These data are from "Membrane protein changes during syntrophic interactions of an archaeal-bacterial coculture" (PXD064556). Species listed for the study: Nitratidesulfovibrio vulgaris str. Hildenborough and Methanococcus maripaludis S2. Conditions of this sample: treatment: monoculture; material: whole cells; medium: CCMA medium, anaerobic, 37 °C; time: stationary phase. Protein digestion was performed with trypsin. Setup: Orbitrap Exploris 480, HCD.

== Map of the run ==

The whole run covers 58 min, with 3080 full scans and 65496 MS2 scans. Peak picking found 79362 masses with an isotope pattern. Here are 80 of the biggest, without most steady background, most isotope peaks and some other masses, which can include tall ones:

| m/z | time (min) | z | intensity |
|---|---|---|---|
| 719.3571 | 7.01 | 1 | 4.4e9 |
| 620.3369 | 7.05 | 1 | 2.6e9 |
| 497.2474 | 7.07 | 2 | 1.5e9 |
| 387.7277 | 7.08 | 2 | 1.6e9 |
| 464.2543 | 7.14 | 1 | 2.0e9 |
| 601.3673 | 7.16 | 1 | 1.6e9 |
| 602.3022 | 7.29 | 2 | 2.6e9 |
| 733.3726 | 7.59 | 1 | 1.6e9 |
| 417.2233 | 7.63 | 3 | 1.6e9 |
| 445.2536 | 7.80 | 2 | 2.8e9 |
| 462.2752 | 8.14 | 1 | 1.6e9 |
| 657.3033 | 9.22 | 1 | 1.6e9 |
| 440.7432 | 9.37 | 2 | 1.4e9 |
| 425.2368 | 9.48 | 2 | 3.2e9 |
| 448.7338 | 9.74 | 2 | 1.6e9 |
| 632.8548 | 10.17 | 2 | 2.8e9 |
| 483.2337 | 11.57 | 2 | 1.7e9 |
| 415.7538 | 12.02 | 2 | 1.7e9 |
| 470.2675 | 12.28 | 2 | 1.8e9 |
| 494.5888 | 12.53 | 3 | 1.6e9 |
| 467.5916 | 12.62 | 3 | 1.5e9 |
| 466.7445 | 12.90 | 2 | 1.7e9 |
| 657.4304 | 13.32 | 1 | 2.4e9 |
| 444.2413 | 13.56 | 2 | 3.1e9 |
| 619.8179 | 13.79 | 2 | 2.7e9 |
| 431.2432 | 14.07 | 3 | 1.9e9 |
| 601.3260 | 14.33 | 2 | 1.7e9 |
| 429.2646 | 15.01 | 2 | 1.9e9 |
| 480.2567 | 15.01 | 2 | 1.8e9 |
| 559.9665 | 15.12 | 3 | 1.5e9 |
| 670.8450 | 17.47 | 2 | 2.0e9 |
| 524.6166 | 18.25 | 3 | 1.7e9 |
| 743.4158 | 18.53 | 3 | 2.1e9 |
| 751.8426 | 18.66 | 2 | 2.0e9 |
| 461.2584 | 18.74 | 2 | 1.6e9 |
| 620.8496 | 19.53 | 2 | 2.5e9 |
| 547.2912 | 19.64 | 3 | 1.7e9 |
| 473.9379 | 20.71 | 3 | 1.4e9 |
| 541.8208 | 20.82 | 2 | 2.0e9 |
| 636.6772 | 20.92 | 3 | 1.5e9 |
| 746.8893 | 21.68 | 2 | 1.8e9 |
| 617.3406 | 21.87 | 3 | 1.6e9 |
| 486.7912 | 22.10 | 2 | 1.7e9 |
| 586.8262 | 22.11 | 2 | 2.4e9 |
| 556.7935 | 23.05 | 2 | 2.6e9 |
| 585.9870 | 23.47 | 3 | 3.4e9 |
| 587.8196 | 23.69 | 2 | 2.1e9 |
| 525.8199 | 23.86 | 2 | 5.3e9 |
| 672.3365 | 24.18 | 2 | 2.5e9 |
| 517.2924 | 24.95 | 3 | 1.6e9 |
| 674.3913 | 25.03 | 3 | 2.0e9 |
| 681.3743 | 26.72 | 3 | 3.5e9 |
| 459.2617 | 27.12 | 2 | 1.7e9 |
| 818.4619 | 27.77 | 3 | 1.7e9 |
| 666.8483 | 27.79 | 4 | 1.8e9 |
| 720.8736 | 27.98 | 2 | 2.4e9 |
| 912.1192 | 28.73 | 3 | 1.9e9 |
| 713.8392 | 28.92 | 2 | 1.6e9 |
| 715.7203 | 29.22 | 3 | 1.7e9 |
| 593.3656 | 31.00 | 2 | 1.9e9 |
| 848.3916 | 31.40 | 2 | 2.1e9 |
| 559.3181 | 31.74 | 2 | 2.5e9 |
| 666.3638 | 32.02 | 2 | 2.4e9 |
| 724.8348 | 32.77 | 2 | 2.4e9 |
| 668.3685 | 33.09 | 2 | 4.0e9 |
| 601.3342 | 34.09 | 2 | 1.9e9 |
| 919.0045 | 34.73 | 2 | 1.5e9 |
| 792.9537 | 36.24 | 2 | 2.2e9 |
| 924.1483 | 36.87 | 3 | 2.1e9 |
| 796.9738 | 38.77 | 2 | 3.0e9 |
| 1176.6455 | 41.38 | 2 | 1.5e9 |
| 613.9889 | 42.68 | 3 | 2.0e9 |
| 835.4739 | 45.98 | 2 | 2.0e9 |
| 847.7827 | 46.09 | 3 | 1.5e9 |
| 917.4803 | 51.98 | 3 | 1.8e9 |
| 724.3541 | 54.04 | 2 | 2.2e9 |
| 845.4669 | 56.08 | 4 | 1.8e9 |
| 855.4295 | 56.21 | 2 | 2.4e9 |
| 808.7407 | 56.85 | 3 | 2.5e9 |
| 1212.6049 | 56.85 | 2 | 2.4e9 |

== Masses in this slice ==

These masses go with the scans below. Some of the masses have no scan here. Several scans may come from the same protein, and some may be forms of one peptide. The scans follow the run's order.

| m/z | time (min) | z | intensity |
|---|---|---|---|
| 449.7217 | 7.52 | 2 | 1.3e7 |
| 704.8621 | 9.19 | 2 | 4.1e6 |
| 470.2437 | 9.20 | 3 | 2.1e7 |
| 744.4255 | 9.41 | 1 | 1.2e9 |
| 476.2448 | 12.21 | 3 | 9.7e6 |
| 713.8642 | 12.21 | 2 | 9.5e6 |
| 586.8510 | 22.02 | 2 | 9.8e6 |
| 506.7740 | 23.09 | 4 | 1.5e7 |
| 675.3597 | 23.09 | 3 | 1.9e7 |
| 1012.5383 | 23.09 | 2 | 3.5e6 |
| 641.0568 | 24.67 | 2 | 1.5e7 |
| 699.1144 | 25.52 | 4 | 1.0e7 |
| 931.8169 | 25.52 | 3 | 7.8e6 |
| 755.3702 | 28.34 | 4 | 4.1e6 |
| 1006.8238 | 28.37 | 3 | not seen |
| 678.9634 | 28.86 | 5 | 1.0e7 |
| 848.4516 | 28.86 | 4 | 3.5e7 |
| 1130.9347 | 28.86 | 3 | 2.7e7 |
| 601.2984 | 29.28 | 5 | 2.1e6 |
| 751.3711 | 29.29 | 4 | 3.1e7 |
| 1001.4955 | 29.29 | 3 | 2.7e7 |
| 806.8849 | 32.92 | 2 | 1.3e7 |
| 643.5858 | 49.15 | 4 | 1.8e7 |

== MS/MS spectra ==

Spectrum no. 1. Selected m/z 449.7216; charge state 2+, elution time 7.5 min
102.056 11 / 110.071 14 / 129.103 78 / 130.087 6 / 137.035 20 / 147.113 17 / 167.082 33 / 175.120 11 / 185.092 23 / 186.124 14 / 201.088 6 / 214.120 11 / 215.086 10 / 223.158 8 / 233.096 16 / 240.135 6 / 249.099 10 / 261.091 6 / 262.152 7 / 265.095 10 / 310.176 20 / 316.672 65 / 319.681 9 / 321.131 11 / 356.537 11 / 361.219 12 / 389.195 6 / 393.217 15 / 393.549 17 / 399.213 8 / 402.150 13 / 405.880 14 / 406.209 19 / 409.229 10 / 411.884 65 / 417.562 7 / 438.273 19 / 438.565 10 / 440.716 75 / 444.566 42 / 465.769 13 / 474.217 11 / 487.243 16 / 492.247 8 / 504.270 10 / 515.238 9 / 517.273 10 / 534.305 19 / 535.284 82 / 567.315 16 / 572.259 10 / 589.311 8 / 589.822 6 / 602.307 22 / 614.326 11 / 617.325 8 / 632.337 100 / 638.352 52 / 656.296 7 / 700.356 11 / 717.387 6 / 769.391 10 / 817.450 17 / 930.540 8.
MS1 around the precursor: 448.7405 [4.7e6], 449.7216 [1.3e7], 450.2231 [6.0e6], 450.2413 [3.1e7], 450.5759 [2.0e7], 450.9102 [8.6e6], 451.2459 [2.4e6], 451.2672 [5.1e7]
Peaks accounted for: y1 at 147.113 | y2 at 310.176 | y3 at 438.273 | y4 at 567.315 | y5 at 638.352 | y5^2 at 319.681 | y6 at 769.391 | b2 at 261.091 | y1-H2O at 129.103 | y1-NH3 at 130.087 | a1 at 102.056 | a2 at 233.096 | precursor-H2O^2 at 440.716 | int(AEKY) at 492.247
Peptide: EMAEKYK, probability 99%

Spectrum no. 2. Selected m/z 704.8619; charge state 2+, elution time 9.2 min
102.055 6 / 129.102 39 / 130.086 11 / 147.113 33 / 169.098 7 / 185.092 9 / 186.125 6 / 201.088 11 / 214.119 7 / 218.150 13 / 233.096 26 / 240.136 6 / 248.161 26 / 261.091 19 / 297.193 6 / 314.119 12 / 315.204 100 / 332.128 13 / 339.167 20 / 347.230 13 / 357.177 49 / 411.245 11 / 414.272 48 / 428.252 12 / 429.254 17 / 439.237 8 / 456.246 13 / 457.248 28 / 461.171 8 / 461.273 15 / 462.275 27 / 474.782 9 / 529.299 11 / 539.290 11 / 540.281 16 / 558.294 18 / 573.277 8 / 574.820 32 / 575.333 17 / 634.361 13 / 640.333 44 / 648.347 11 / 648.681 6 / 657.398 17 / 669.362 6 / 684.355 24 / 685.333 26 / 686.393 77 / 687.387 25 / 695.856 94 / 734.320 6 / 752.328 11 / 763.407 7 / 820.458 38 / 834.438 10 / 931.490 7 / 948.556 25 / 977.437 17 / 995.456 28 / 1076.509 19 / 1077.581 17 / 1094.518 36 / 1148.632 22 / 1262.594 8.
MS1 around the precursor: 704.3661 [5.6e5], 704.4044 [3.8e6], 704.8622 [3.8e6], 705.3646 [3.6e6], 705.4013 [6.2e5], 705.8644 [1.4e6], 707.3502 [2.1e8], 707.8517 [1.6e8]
Relative to scan 1, the neutral mass is about 510.28 Da heavier. Recurring here: that scan's b2 and y1. Moved by the same mass, divided by the ion's charge: that scan's y2 to 820.458 (y7 here), y3 to 948.556 (y8 here), y5 to 1148.632 (y10 here), y5^2 to 574.820 (y10^2 here).
Peaks accounted for: y1 at 147.113 | y2 at 218.150 | y3 at 315.204 | y4 at 414.272 | y5 at 529.299 | y6 at 657.398 | y7 at 820.458 | y8 at 948.556 | y8^2 at 474.782 | y10 at 1148.632 | y10^2 at 574.820 | b2 at 261.091 | b3 at 332.128 | b4 at 461.171 | b6 at 752.328 | b8 at 995.456 | b9 at 1094.518 | y1-H2O at 129.102 | y1-NH3 at 130.086 | y3-H2O at 297.193 | b3-H2O at 314.119 | b6-H2O at 734.320 | b8-H2O at 977.437 | b9-H2O at 1076.509 | a1 at 102.055 | a2 at 233.096 | precursor-H2O^2 at 695.856 | int(PA) at 169.098 | int(AE) at 201.088
Peptide: EMAEKYKDVPAK, probability 99%

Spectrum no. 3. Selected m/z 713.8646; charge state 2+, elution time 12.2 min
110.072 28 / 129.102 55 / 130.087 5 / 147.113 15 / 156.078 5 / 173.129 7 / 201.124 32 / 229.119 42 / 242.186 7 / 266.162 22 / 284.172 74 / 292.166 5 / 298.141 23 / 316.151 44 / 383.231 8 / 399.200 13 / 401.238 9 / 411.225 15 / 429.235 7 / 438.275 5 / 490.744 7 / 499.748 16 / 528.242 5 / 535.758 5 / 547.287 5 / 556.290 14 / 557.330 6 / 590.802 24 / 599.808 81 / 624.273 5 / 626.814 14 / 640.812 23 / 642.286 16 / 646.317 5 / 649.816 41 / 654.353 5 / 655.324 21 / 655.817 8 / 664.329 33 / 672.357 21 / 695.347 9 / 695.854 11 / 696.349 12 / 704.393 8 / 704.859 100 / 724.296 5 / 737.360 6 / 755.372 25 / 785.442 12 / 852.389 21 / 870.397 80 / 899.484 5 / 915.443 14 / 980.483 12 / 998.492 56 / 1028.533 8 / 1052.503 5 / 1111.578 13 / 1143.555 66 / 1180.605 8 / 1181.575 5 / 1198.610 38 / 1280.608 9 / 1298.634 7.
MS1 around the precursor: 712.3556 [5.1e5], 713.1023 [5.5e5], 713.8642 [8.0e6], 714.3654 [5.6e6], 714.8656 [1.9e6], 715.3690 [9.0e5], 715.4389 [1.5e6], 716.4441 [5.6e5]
Peaks accounted for: y1 at 147.113 | y2 at 284.172 | y3 at 399.200 | y4 at 528.242 | y5 at 642.286 | y6 at 755.372 | y7 at 870.397 | y8 at 998.492 | y8^2 at 499.748 | y9 at 1111.578 | y9^2 at 556.290 | y10 at 1198.610 | y10^2 at 599.808 | y11^2 at 664.329 | b2 at 229.119 | b3 at 316.151 | b4 at 429.235 | b5 at 557.330 | b6 at 672.357 | b7 at 785.442 | b8 at 899.484 | b9 at 1028.533 | b10 at 1143.555 | b11 at 1280.608 | b11^2 at 640.812 | y1-H2O at 129.102 | y1-NH3 at 130.087 | y2-H2O at 266.162 | y5-H2O at 624.273 | y6-H2O at 737.360 | y7-H2O at 852.389 | y8-H2O at 980.483 | y8-H2O^2 at 490.744 | y9-H2O^2 at 547.287 | y10-H2O at 1180.605 | y10-NH3 at 1181.575 | y10-H2O^2 at 590.802 | y11-NH3^2 at 655.817 | b3-H2O at 298.141 | b4-H2O at 411.225 | b6-H2O at 654.353 | a2 at 201.124 | a4 at 401.238 | precursor-H2O^2 at 704.859 | int(LK) at 242.186 | imm(H) at 110.072
Peptide: VESLKDLNEDHK, probability 99%

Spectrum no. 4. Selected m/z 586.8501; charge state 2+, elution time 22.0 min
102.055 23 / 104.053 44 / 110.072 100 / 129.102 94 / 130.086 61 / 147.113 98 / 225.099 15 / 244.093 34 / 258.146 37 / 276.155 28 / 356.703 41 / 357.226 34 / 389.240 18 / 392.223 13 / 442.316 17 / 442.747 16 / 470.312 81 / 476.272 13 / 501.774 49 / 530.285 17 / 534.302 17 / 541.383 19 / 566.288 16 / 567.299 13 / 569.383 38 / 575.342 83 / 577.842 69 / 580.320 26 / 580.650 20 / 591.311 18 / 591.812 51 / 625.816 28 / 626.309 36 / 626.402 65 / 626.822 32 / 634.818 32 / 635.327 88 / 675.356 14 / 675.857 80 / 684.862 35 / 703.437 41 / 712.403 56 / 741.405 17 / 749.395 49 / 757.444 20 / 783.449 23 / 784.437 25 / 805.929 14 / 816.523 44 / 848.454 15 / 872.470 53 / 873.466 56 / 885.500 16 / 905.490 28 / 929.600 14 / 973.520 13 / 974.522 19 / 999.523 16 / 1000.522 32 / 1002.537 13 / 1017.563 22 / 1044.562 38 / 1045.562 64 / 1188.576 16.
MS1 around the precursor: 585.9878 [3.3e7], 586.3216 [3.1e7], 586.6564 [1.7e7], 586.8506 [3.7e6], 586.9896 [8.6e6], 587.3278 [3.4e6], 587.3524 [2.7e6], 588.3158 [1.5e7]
Peaks accounted for: y1 at 147.113 | y4 at 476.272 | y5 at 575.342 | y6 at 703.437 | y7 at 816.523 | y8 at 929.600 | b2 at 244.093 | y1-H2O at 129.102 | y1-NH3 at 130.086 | a1 at 102.055 | precursor-H2O^2 at 577.842
Peptide: ENLLKVESLK, probability 99%
Apparently also in the isolation window: RTVIVGMDTAHSVLEK, 3+, precursor 585.99. Ions: y2 at 276.155 | b3 at 357.226 | y3 at 389.240 | b4 at 470.312 | b6 at 626.402 | y6 at 712.403 | b7 at 757.444 | b8 at 872.470 | b9 at 973.520

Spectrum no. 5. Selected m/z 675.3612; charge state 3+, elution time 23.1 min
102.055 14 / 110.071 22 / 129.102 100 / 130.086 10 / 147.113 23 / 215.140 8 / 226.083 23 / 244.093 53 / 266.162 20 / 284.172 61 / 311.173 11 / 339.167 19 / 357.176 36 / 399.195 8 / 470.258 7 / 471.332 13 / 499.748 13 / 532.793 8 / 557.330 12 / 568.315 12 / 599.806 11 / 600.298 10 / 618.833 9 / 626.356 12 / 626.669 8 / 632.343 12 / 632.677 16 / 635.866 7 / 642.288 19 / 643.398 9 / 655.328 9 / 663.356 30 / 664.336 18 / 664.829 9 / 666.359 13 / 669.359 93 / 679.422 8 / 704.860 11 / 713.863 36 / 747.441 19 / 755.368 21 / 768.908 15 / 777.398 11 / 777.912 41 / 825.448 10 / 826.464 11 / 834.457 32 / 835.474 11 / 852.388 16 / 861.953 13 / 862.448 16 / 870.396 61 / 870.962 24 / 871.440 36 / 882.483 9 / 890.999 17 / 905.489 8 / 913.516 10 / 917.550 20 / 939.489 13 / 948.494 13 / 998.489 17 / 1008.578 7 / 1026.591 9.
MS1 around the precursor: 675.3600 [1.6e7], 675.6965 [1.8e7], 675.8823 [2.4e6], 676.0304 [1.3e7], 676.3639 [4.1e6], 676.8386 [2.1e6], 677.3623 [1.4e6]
Against scan 3, the neutral mass is about 597.35 Da heavier. Recurring here: that scan's y3, y5, y6, y7, y8, y8^2, y10^2 and y11^2. Moved by the same mass, divided by the ion's charge: that scan's b2 to 826.464 (b7 here), b3 to 913.516 (b8 here), b4 to 1026.591 (b9 here), b11^2 to 939.489 (b16^2 here).
Peaks accounted for: y1 at 147.113 | y2 at 284.172 | y3 at 399.195 | y5 at 642.288 | y6 at 755.368 | y7 at 870.396 | y8 at 998.489 | y8^2 at 499.748 | y10^2 at 599.806 | y11^2 at 664.336 | y12^2 at 713.863 | y13^2 at 777.912 | y14^2 at 834.457 | y15^2 at 890.999 | y16^3 at 632.343 | b2 at 244.093 | b3 at 357.176 | b4 at 470.258 | b7 at 826.464 | b8 at 913.516 | b9 at 1026.591 | b15^2 at 870.962 | b16^2 at 939.489 | y1-H2O at 129.102 | y1-NH3 at 130.086 | y2-H2O at 266.162 | y7-H2O at 852.388 | y11-H2O^2 at 655.328 | y12-H2O^2 at 704.860 | y13-H2O^2 at 768.908 | y14-H2O^2 at 825.448 | y15-NH3^2 at 882.483 | b2-H2O at 226.083 | b3-H2O at 339.167 | b6-H2O at 679.422 | b9-H2O at 1008.578 | b11-H2O^2 at 626.356 | b15-H2O^2 at 861.953 | b15-NH3^2 at 862.448 | a1 at 102.055 | precursor-H2O^3 at 669.359 | imm(H) at 110.071 | y16^3 isotope at 632.677
Peptide: ENLLKVESLKDLNEDHK, probability 99%

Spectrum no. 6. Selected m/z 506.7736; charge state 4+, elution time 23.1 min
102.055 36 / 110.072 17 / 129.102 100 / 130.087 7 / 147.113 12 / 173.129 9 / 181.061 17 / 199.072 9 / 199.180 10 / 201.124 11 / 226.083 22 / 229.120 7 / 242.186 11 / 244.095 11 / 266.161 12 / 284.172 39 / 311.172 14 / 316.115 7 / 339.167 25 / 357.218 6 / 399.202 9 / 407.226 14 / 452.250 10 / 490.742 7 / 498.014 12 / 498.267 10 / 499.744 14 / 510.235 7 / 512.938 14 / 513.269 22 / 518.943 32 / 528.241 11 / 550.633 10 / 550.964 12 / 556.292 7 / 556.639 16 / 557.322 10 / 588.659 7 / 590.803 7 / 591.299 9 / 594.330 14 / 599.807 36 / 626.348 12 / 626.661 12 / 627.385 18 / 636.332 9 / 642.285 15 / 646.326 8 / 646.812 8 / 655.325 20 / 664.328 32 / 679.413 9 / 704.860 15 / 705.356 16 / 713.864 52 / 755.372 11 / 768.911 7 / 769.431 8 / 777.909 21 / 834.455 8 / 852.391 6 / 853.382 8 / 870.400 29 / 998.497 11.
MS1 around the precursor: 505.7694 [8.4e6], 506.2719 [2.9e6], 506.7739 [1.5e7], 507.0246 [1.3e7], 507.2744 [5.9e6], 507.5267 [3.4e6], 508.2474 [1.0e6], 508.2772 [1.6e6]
Same neutral mass as scan 5, at another charge and at about the same time. Shared peaks include that scan's y7, y8, y8^2, y10^2, y11^2, y12^2, y13^2 and y14^2.
Peaks accounted for: y1 at 147.113 | y2 at 284.172 | y3 at 399.202 | y4 at 528.241 | y5 at 642.285 | y6 at 755.372 | y7 at 870.400 | y8 at 998.497 | y8^2 at 499.744 | y9^2 at 556.292 | y10^2 at 599.807 | y11^2 at 664.328 | y12^2 at 713.864 | y13^2 at 777.909 | y13^3 at 518.943 | y14^2 at 834.455 | y14^3 at 556.639 | y15^3 at 594.330 | b2 at 244.095 | b16^3 at 626.661 | y1-H2O at 129.102 | y1-NH3 at 130.087 | y2-H2O at 266.161 | y4-H2O at 510.235 | y7-H2O at 852.391 | y7-NH3 at 853.382 | y8-H2O^2 at 490.742 | y10-H2O^2 at 590.803 | y10-NH3^2 at 591.299 | y11-H2O^2 at 655.325 | y12-H2O^2 at 704.860 | y12-NH3^2 at 705.356 | y13-H2O^2 at 768.911 | b2-H2O at 226.083 | b3-H2O at 339.167 | b4-H2O at 452.250 | b6-H2O at 679.413 | b11-H2O^2 at 626.348 | a1 at 102.055 | int(SL-CO) at 173.129 | int(SL) at 201.124 | int(VE) at 229.120 | int(LK) at 242.186 | imm(H) at 110.072
Peptide: ENLLKVESLKDLNEDHK, probability 99%

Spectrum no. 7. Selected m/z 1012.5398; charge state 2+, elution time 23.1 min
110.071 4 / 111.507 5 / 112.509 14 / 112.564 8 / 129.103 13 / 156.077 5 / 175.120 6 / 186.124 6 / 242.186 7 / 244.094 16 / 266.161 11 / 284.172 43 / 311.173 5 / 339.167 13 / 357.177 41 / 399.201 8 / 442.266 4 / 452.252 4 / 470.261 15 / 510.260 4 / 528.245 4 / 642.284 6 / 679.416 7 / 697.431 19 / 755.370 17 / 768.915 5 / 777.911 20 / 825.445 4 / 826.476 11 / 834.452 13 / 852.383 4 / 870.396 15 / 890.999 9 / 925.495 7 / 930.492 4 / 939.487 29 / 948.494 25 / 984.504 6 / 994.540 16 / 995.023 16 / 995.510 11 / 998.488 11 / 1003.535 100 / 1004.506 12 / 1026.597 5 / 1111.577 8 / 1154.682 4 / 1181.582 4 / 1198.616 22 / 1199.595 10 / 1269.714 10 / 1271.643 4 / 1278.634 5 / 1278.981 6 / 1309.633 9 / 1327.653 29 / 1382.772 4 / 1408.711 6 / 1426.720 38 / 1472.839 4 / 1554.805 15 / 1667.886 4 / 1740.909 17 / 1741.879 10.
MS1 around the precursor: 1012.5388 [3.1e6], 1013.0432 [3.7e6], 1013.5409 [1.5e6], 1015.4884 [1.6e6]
Same neutral mass as scan 6, at another charge and at about the same time. The peaks in common include that scan's y3, y4, y5, y6, y7, y8, y13^2 and y14^2.
Peaks accounted for: y2 at 284.172 | y3 at 399.201 | y4 at 528.245 | y5 at 642.284 | y6 at 755.370 | y7 at 870.396 | y8 at 998.488 | y9 at 1111.577 | y10 at 1198.616 | y11 at 1327.653 | y12 at 1426.720 | y13 at 1554.805 | y13^2 at 777.911 | y14 at 1667.886 | y14^2 at 834.452 | y15^2 at 890.999 | b2 at 244.094 | b3 at 357.177 | b4 at 470.261 | b6 at 697.431 | b7 at 826.476 | b9 at 1026.597 | b10 at 1154.682 | b11 at 1269.714 | b12 at 1382.772 | b15 at 1740.909 | b16^2 at 939.487 | y1-H2O at 129.103 | y2-H2O at 266.161 | y7-H2O at 852.383 | y10-NH3 at 1181.582 | y11-H2O at 1309.633 | y12-H2O at 1408.711 | y13-H2O^2 at 768.915 | y14-H2O^2 at 825.445 | b3-H2O at 339.167 | b4-H2O at 452.252 | b6-H2O at 679.416 | b16-H2O^2 at 930.492 | a4 at 442.266 | precursor-H2O^2 at 1003.535 | int(LK) at 242.186 | imm(H) at 110.071
Peptide: ENLLKVESLKDLNEDHK, probability 99%

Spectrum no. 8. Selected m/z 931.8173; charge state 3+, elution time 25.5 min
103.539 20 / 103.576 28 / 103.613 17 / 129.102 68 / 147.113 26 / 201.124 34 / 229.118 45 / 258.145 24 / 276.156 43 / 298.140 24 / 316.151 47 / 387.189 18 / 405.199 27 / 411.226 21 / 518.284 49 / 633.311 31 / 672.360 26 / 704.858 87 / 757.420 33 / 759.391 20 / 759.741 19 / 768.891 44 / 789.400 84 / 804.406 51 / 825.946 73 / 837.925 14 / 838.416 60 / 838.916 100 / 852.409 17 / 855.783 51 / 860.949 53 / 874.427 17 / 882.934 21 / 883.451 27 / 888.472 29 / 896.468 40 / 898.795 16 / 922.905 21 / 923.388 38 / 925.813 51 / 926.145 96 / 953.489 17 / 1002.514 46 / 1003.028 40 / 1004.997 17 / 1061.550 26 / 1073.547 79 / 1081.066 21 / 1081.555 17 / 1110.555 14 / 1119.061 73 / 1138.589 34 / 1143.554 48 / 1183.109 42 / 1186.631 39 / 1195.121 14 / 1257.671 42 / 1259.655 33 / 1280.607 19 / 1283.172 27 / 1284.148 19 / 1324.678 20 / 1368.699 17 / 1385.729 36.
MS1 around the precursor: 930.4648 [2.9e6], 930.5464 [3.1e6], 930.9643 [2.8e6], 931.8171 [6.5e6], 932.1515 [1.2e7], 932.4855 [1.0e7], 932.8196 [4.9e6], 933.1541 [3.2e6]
Against scan 3, the neutral mass is about 1366.72 Da heavier. Shared peaks include scan 3's b2, b3, b6, b10, b11 and y1. Moved by the same mass, divided by the ion's charge: scan 3's y8^2 to 1183.109 (y21^2 here), y10^2 to 1283.172 (y23^2 here).
Peaks accounted for: y1 at 147.113 | y2 at 276.156 | y3 at 405.199 | y4 at 518.284 | y5 at 633.311 | y7 at 789.400 | y8 at 888.472 | y9 at 1002.514 | y10 at 1073.547 | y11 at 1186.631 | y12 at 1257.671 | y13 at 1385.729 | y14^2 at 757.420 | y15^2 at 825.946 | y16^2 at 883.451 | y18^2 at 1004.997 | y19^2 at 1061.550 | y20^2 at 1119.061 | y21^2 at 1183.109 | y23^2 at 1283.172 | y23^3 at 855.783 | y24^3 at 898.795 | b2 at 229.118 | b3 at 316.151 | b6 at 672.360 | b10 at 1143.554 | b11 at 1280.607 | b12^2 at 704.858 | b13^2 at 768.891 | b14^2 at 804.406 | b15^2 at 860.949 | b16^2 at 896.468 | b17^2 at 953.489 | b18^2 at 1003.028 | b20^2 at 1081.066 | b21^2 at 1138.589 | b22^2 at 1195.121 | b23^2 at 1259.655 | y1-H2O at 129.102 | y2-H2O at 258.145 | y3-H2O at 387.189 | y13-NH3 at 1368.699 | y20-NH3^2 at 1110.555 | b3-H2O at 298.140 | b4-H2O at 411.226 | a2 at 201.124 | precursor-H2O^3 at 925.813 | precursor-NH3^3 at 926.145
Peptide: VESLKDLNEDHKQALANVGVDIEEK, probability 99%

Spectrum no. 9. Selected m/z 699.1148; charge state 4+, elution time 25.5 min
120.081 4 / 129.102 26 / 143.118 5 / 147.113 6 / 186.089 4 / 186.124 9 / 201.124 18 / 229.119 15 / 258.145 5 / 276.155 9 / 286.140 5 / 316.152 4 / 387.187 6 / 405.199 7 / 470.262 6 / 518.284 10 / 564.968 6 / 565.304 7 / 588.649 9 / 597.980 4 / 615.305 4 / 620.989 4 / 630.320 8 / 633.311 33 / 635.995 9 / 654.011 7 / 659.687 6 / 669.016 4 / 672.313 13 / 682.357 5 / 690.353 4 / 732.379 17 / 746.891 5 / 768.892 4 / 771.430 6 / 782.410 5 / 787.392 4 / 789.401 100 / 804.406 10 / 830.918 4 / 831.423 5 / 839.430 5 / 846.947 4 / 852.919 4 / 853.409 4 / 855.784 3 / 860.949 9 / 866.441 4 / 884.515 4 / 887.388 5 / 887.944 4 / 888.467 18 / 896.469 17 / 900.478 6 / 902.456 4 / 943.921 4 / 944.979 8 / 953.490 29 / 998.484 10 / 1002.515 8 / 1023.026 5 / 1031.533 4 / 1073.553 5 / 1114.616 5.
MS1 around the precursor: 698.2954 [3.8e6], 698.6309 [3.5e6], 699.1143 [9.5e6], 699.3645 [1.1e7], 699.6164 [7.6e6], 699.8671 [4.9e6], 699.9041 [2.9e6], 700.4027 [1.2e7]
The same neutral mass as scan 8, in a different charge state and at about the same time. Recurring here: that scan's y3, y4, y5, y7, y8, y9, y10 and y23^3.
Peaks accounted for: y1 at 147.113 | y2 at 276.155 | y3 at 405.199 | y4 at 518.284 | y5 at 633.311 | y6 at 732.379 | y7 at 789.401 | y8 at 888.467 | y9 at 1002.515 | y10 at 1073.553 | y23^3 at 855.784 | b2 at 229.119 | b3 at 316.152 | b13^2 at 768.892 | b14^2 at 804.406 | b15^2 at 860.949 | b16^2 at 896.469 | b16^3 at 597.980 | b17^2 at 953.490 | b17^3 at 635.995 | b18^3 at 669.016 | b19^2 at 1031.533 | y1-H2O at 129.102 | y2-H2O at 258.145 | y3-H2O at 387.187 | y5-H2O at 615.305 | b17-NH3^2 at 944.979 | b19-NH3^2 at 1023.026 | a2 at 201.124 | int(AN) at 186.089
Peptide: VESLKDLNEDHKQALANVGVDIEEK, probability 99%

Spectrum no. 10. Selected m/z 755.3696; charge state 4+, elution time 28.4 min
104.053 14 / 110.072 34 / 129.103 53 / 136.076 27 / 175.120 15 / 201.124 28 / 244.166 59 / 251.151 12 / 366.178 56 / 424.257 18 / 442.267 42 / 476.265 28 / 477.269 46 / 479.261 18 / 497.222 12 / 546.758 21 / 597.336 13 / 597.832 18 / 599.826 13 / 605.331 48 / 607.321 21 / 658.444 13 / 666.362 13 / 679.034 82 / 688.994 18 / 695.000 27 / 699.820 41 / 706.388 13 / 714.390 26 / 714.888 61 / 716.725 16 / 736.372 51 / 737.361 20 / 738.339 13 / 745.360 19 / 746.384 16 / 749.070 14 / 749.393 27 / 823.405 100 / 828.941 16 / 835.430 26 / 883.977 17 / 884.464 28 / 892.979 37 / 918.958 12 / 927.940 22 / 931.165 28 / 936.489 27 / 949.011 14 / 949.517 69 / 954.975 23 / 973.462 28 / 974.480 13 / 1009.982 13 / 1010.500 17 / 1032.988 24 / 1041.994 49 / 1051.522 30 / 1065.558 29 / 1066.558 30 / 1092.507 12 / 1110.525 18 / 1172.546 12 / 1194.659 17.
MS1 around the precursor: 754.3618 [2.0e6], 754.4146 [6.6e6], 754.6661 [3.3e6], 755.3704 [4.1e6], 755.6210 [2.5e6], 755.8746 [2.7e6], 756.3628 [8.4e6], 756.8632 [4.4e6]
Peaks accounted for: y2 at 244.166 | y4 at 442.267 | y5 at 605.331 | y6 at 736.372 | y7 at 823.405 | y8 at 936.489 | y9 at 1051.522 | y17^2 at 954.975 | b9 at 1110.525 | b16^2 at 927.940 | b18^2 at 1041.994 | b18^3 at 695.000 | y1-H2O at 129.103 | y4-H2O at 424.257 | b8-H2O^2 at 497.222 | b9-H2O at 1092.507 | b9-H2O^2 at 546.758 | b18-H2O^2 at 1032.988 | imm(M) at 104.053 | imm(Y) at 136.076
Peptide: EM[+15.9949]AEKYKDVPAKFGEDIDLSMYPTPK, probability 90%

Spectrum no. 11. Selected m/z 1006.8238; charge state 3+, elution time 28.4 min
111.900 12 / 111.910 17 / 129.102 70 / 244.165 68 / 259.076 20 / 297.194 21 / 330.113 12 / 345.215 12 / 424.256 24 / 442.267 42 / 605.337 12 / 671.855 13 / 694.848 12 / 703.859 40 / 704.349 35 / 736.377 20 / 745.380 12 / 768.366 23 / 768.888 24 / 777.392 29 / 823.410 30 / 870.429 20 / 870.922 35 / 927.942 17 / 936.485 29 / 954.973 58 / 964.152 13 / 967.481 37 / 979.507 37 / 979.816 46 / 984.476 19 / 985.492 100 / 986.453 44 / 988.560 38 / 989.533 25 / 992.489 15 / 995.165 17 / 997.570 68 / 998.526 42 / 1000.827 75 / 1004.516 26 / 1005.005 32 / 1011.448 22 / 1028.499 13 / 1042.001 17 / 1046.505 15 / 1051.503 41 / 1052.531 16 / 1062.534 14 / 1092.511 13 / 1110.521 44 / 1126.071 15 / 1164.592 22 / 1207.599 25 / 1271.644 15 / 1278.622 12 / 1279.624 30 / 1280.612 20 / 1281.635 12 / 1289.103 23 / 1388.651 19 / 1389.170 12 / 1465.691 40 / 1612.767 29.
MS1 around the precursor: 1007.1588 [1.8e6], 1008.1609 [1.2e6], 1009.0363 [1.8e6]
Same neutral mass as scan 10, in a different charge state and at about the same time. Recurring here: that scan's y2, y4, y5, y6, y7, y8, y9 and y17^2.
Peaks accounted for: y2 at 244.165 | y3 at 345.215 | y4 at 442.267 | y5 at 605.337 | y6 at 736.377 | y7 at 823.410 | y8 at 936.485 | y9 at 1051.503 | y10 at 1164.592 | y11 at 1279.624 | y13 at 1465.691 | y14 at 1612.767 | y15^2 at 870.922 | y17^2 at 954.973 | y18^2 at 1004.516 | y20^2 at 1126.071 | y21^2 at 1207.599 | y22^2 at 1271.644 | b8 at 1011.448 | b9 at 1110.521 | b11 at 1278.622 | b12^2 at 703.859 | b13^2 at 777.392 | b15^2 at 870.429 | b16^2 at 927.942 | b17^2 at 984.476 | b18^2 at 1042.001 | b22^2 at 1289.103 | y1-H2O at 129.102 | y4-H2O at 424.256 | b2-H2O at 259.076 | b3-H2O at 330.113 | b9-H2O at 1092.511 | b12-H2O^2 at 694.848 | b13-NH3^2 at 768.888 | precursor-CH4SO^3 at 985.492 | precursor-H2O^3 at 1000.827 | int(PAK) at 297.194
Peptide: EM[+15.9949]AEKYKDVPAKFGEDIDLSMYPTPK, probability 99%

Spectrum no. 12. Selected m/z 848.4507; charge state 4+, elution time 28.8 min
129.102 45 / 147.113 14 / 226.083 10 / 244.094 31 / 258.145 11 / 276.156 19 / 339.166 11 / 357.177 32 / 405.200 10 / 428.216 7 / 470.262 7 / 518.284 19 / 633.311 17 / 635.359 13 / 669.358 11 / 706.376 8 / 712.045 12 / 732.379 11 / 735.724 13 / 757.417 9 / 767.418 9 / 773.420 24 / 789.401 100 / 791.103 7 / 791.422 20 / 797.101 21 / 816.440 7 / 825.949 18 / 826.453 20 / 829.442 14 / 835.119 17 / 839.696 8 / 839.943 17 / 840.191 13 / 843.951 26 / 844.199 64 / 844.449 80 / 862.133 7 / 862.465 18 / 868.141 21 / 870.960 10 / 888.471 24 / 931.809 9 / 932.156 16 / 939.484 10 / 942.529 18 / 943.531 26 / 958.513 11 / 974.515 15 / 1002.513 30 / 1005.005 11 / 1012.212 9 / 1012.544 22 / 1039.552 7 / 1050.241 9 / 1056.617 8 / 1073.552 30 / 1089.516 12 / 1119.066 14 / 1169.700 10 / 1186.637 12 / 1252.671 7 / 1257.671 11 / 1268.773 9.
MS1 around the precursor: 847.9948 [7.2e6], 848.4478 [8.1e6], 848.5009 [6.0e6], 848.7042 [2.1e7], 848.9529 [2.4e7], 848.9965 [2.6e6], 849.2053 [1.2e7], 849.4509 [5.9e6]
Compared with scan 9, this peptide measures about 597.34 Da heavier. Recurring here: scan 9's y3, y4, y5, y6, y7, y8, y9 and y10. Shifted by that mass, divided by the ion's charge: scan 9's b16^3 to 797.101 (b21^3 here), b17^3 to 835.119 (b22^3 here), b18^3 to 868.141 (b23^3 here).
Peaks accounted for: y1 at 147.113 | y2 at 276.156 | y3 at 405.200 | y4 at 518.284 | y5 at 633.311 | y6 at 732.379 | y7 at 789.401 | y8 at 888.471 | y9 at 1002.513 | y10 at 1073.552 | y11 at 1186.637 | y12 at 1257.671 | y14^2 at 757.417 | y15^2 at 825.949 | y18^2 at 1005.005 | y20^2 at 1119.066 | y25^3 at 931.809 | y26^3 at 974.515 | y27^3 at 1012.212 | b2 at 244.094 | b3 at 357.177 | b4 at 470.262 | b11^2 at 635.359 | b15^2 at 870.960 | b16^2 at 939.484 | b17^3 at 669.358 | b18^3 at 712.045 | b19^3 at 735.724 | b20^3 at 773.420 | b21^3 at 797.101 | b22^3 at 835.119 | b23^3 at 868.141 | b26^3 at 958.513 | y1-H2O at 129.102 | y2-H2O at 258.145 | b2-H2O at 226.083 | b3-H2O at 339.166 | b11-NH3 at 1252.671 | precursor-H2O^4 at 843.951 | precursor-NH3^4 at 844.199 | y15^2 isotope at 826.453 | precursor-NH3^4 isotope at 844.449 | y27^3 isotope at 1012.544
Peptide: ENLLKVESLKDLNEDHKQALANVGVDIEEK, probability 99%

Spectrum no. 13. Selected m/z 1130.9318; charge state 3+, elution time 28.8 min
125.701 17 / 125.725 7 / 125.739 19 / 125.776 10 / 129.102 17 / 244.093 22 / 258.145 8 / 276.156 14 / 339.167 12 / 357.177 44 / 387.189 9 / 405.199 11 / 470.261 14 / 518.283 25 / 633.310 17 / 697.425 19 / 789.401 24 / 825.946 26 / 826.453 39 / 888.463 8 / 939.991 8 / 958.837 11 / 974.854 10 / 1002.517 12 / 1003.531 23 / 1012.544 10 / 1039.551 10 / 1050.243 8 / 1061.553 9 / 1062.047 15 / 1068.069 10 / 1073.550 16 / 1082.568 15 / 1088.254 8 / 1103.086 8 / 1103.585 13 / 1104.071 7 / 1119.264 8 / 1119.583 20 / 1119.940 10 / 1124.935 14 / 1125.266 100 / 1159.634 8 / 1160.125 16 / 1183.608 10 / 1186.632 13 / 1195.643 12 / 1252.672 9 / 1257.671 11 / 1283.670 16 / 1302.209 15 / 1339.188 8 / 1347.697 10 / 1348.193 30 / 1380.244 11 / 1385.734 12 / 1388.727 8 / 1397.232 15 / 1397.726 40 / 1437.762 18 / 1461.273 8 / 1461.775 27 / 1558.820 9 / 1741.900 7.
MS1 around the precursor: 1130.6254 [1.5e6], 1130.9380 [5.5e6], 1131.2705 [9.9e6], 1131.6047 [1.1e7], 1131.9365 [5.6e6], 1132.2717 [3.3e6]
Same neutral mass as scan 12, at another charge and at about the same time. Shared peaks include that scan's y5, y7, y8, y9, y10, y11, y12 and y15^2.
Peaks accounted for: y2 at 276.156 | y3 at 405.199 | y4 at 518.283 | y5 at 633.310 | y7 at 789.401 | y8 at 888.463 | y9 at 1002.517 | y10 at 1073.550 | y11 at 1186.632 | y12 at 1257.671 | y13 at 1385.734 | y15^2 at 825.946 | y19^2 at 1061.553 | y24^2 at 1347.697 | y25^2 at 1397.232 | y26^2 at 1461.273 | b2 at 244.093 | b3 at 357.177 | b4 at 470.261 | b6 at 697.425 | b17^2 at 1003.531 | b19^2 at 1103.086 | b20^2 at 1159.634 | y1-H2O at 129.102 | y2-H2O at 258.145 | y3-H2O at 387.189 | y24-NH3^2 at 1339.188 | b3-H2O at 339.167 | b11-NH3 at 1252.672 | precursor-H2O^3 at 1124.935 | precursor-NH3^3 at 1125.266 | y15^2 isotope at 826.453 | y19^2 isotope at 1062.047 | b19^2 isotope at 1103.585 | y24^2 isotope at 1348.193 | y25^2 isotope at 1397.726
Peptide: ENLLKVESLKDLNEDHKQALANVGVDIEEK, probability 99%

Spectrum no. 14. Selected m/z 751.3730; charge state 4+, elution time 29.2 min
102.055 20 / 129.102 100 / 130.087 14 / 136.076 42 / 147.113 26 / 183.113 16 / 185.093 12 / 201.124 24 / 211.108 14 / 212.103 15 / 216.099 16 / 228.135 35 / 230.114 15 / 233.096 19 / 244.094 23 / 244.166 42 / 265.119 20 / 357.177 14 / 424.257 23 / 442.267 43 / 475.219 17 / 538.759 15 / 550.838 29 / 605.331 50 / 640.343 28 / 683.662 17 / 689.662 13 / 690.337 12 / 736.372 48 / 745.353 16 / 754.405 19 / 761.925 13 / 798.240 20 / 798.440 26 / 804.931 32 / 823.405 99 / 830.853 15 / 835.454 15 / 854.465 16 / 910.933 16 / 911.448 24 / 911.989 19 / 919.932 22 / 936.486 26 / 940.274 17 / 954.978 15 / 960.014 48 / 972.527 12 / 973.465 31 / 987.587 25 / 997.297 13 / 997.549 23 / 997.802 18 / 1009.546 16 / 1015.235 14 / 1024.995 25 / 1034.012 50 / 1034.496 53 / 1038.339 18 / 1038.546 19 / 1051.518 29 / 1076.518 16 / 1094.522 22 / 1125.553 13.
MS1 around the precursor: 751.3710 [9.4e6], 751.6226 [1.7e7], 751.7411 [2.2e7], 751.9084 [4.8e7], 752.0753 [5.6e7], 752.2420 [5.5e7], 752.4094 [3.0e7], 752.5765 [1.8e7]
Relative to scan 10, the neutral mass is about 15.99 Da lighter. The peaks in common include that scan's y2, y4, y5, y6, y7, y8, y9 and y17^2. Moved by the same mass, divided by the ion's charge: that scan's b9 to 1094.522, b16^2 to 919.932, b18^3 to 689.662.
Peaks accounted for: y1 at 147.113 | y2 at 244.166 | y4 at 442.267 | y5 at 605.331 | y6 at 736.372 | y7 at 823.405 | y8 at 936.486 | y9 at 1051.518 | y17^2 at 954.978 | b9 at 1094.522 | b16^2 at 919.932 | b18^3 at 689.662 | y1-H2O at 129.102 | y1-NH3 at 130.087 | y4-H2O at 424.257 | y9-NH3 at 1034.496 | b9-H2O at 1076.518 | b9-H2O^2 at 538.759 | b16-H2O^2 at 910.933 | b18-H2O^2 at 1024.995 | a1 at 102.055 | a2 at 233.096 | int(LS-H2O) at 183.113 | int(LS) at 201.124 | imm(Y) at 136.076
Peptide: EMAEKYKDVPAKFGEDIDLSMYPTPK, probability 90%

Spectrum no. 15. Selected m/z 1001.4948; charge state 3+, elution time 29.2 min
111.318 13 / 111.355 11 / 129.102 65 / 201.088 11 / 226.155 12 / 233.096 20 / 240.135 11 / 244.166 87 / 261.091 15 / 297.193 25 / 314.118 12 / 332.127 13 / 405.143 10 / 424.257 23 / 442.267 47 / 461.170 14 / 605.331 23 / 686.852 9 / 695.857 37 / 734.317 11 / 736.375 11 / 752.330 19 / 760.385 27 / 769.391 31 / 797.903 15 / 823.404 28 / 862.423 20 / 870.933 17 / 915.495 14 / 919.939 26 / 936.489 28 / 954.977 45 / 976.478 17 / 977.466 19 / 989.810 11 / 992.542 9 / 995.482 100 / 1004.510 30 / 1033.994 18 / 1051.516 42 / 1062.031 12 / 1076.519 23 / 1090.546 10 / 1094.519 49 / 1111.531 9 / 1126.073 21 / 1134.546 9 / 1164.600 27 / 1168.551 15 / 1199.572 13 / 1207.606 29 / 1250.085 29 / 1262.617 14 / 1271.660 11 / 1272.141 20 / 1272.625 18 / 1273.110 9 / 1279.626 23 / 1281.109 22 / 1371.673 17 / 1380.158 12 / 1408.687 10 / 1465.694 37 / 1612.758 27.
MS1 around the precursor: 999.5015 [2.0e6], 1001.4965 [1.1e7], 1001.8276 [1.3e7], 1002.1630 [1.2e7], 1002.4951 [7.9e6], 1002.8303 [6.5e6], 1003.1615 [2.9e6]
Same neutral mass as scan 14, in a different charge state and at about the same time. Shared peaks include scan 14's y2, y4, y5, y6, y7, y8, y9 and y17^2.
Peaks accounted for: y2 at 244.166 | y4 at 442.267 | y5 at 605.331 | y6 at 736.375 | y7 at 823.404 | y8 at 936.489 | y9 at 1051.516 | y10 at 1164.600 | y11 at 1279.626 | y13 at 1465.694 | y14 at 1612.758 | y15^2 at 870.933 | y17^2 at 954.977 | y18^2 at 1004.510 | y19^2 at 1062.031 | y20^2 at 1126.073 | y21^2 at 1207.606 | y22^2 at 1271.660 | b2 at 261.091 | b3 at 332.127 | b4 at 461.170 | b6 at 752.330 | b9 at 1094.519 | b11 at 1262.617 | b12^2 at 695.857 | b13^2 at 769.391 | b14^2 at 797.903 | b15^2 at 862.423 | b16^2 at 919.939 | b17^2 at 976.478 | b18^2 at 1033.994 | b21^2 at 1199.572 | b22^2 at 1281.109 | b24^2 at 1380.158 | y1-H2O at 129.102 | y2-H2O at 226.155 | y4-H2O at 424.257 | b3-H2O at 314.118 | b6-H2O at 734.317 | b9-H2O at 1076.519 | b12-H2O^2 at 686.852 | b13-H2O^2 at 760.385 | a2 at 233.096 | precursor-H2O^3 at 995.482 | int(AE) at 201.088 | int(PAK) at 297.193
Peptide: EMAEKYKDVPAKFGEDIDLSMYPTPK, probability 99%

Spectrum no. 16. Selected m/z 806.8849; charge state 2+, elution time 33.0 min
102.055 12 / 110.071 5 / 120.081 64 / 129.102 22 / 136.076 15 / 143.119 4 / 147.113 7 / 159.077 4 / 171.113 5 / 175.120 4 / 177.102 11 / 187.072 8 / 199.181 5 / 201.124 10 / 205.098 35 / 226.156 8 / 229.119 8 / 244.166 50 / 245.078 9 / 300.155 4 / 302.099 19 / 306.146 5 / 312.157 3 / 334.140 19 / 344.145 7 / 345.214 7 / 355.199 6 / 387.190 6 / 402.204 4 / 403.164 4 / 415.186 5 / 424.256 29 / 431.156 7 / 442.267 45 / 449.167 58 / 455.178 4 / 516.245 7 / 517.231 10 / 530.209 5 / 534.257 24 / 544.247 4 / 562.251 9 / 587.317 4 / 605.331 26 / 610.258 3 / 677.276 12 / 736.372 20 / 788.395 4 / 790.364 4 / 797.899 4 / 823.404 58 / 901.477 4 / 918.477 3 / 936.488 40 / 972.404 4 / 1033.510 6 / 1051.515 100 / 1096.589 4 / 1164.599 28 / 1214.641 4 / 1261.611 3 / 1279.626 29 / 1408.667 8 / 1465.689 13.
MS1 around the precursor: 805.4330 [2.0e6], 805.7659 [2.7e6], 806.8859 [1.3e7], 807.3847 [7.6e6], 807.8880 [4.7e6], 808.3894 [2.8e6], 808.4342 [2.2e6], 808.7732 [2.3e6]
Against scan 15, the neutral mass is about 1389.71 Da lighter. Shared peaks include that scan's y5, y6, y7, y8, y9, y10, y11 and y13.
Peaks accounted for: y1 at 147.113 | y2 at 244.166 | y3 at 345.214 | y4 at 442.267 | y5 at 605.331 | y6 at 736.372 | y7 at 823.404 | y8 at 936.488 | y9 at 1051.515 | y10 at 1164.599 | y11 at 1279.626 | y12 at 1408.667 | y13 at 1465.689 | b2 at 205.098 | b3 at 334.140 | b4 at 449.167 | b5 at 562.251 | b6 at 677.276 | b7 at 790.364 | y1-H2O at 129.102 | y2-H2O at 226.156 | y4-H2O at 424.256 | y5-H2O at 587.317 | y8-H2O at 918.477 | y9-H2O at 1033.510 | y11-H2O at 1261.611 | b4-H2O at 431.156 | a2 at 177.102 | a3 at 306.146 | a5 at 534.257 | int(GE-CO) at 159.077 | int(GE) at 187.072 | int(LS) at 201.124 | int(DI) at 229.119 | int(ED) at 245.078 | int(GED) at 302.099 | int(DID) at 344.145 | int(GEDI) at 415.186 | imm(E) at 102.055 | imm(F) at 120.081 | imm(Y) at 136.076
Peptide: FGEDIDLSMYPTPK, probability 99%

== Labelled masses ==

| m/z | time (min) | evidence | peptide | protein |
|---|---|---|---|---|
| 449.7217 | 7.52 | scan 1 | EMAEKYK | sufB |
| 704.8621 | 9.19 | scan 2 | EMAEKYKDVPAK | sufB |
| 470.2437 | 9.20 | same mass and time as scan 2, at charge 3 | EMAEKYKDVPAK | sufB |
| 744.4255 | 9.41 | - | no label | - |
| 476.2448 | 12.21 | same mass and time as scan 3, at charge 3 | VESLKDLNEDHK | sufB |
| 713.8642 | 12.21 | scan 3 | VESLKDLNEDHK | sufB |
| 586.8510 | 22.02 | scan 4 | ENLLKVESLK | sufB |
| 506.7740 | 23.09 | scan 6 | ENLLKVESLKDLNEDHK | sufB |
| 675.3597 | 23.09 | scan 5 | ENLLKVESLKDLNEDHK | sufB |
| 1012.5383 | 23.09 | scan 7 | ENLLKVESLKDLNEDHK | sufB |
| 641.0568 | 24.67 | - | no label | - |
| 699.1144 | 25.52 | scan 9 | VESLKDLNEDHKQALANVGVDIEEK | sufB |
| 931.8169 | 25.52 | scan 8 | VESLKDLNEDHKQALANVGVDIEEK | sufB |
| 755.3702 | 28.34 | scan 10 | EM[+15.9949]AEKYKDVPAKFGEDIDLSMYPTPK | sufB |
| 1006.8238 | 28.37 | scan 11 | EM[+15.9949]AEKYKDVPAKFGEDIDLSMYPTPK | sufB |
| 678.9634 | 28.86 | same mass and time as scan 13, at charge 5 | ENLLKVESLKDLNEDHKQALANVGVDIEEK | sufB |
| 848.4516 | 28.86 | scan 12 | ENLLKVESLKDLNEDHKQALANVGVDIEEK | sufB |
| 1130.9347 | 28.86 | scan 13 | ENLLKVESLKDLNEDHKQALANVGVDIEEK | sufB |
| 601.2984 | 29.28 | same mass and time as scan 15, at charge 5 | EMAEKYKDVPAKFGEDIDLSMYPTPK | sufB |
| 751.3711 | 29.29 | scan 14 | EMAEKYKDVPAKFGEDIDLSMYPTPK | sufB |
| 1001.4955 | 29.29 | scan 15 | EMAEKYKDVPAKFGEDIDLSMYPTPK | sufB |
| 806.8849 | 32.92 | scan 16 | FGEDIDLSMYPTPK | sufB |
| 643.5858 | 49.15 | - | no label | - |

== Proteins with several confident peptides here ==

- Scans 1, 2, 3, 4, 5, 6, 7, 8, 9, 10, 11, 12, 13, 14, 15 and 16: 9 peptides of FeS cluster assembly protein SufB (sufB, A0A2L1CCF2). These scans cover residues 12-67 of its 408 residues.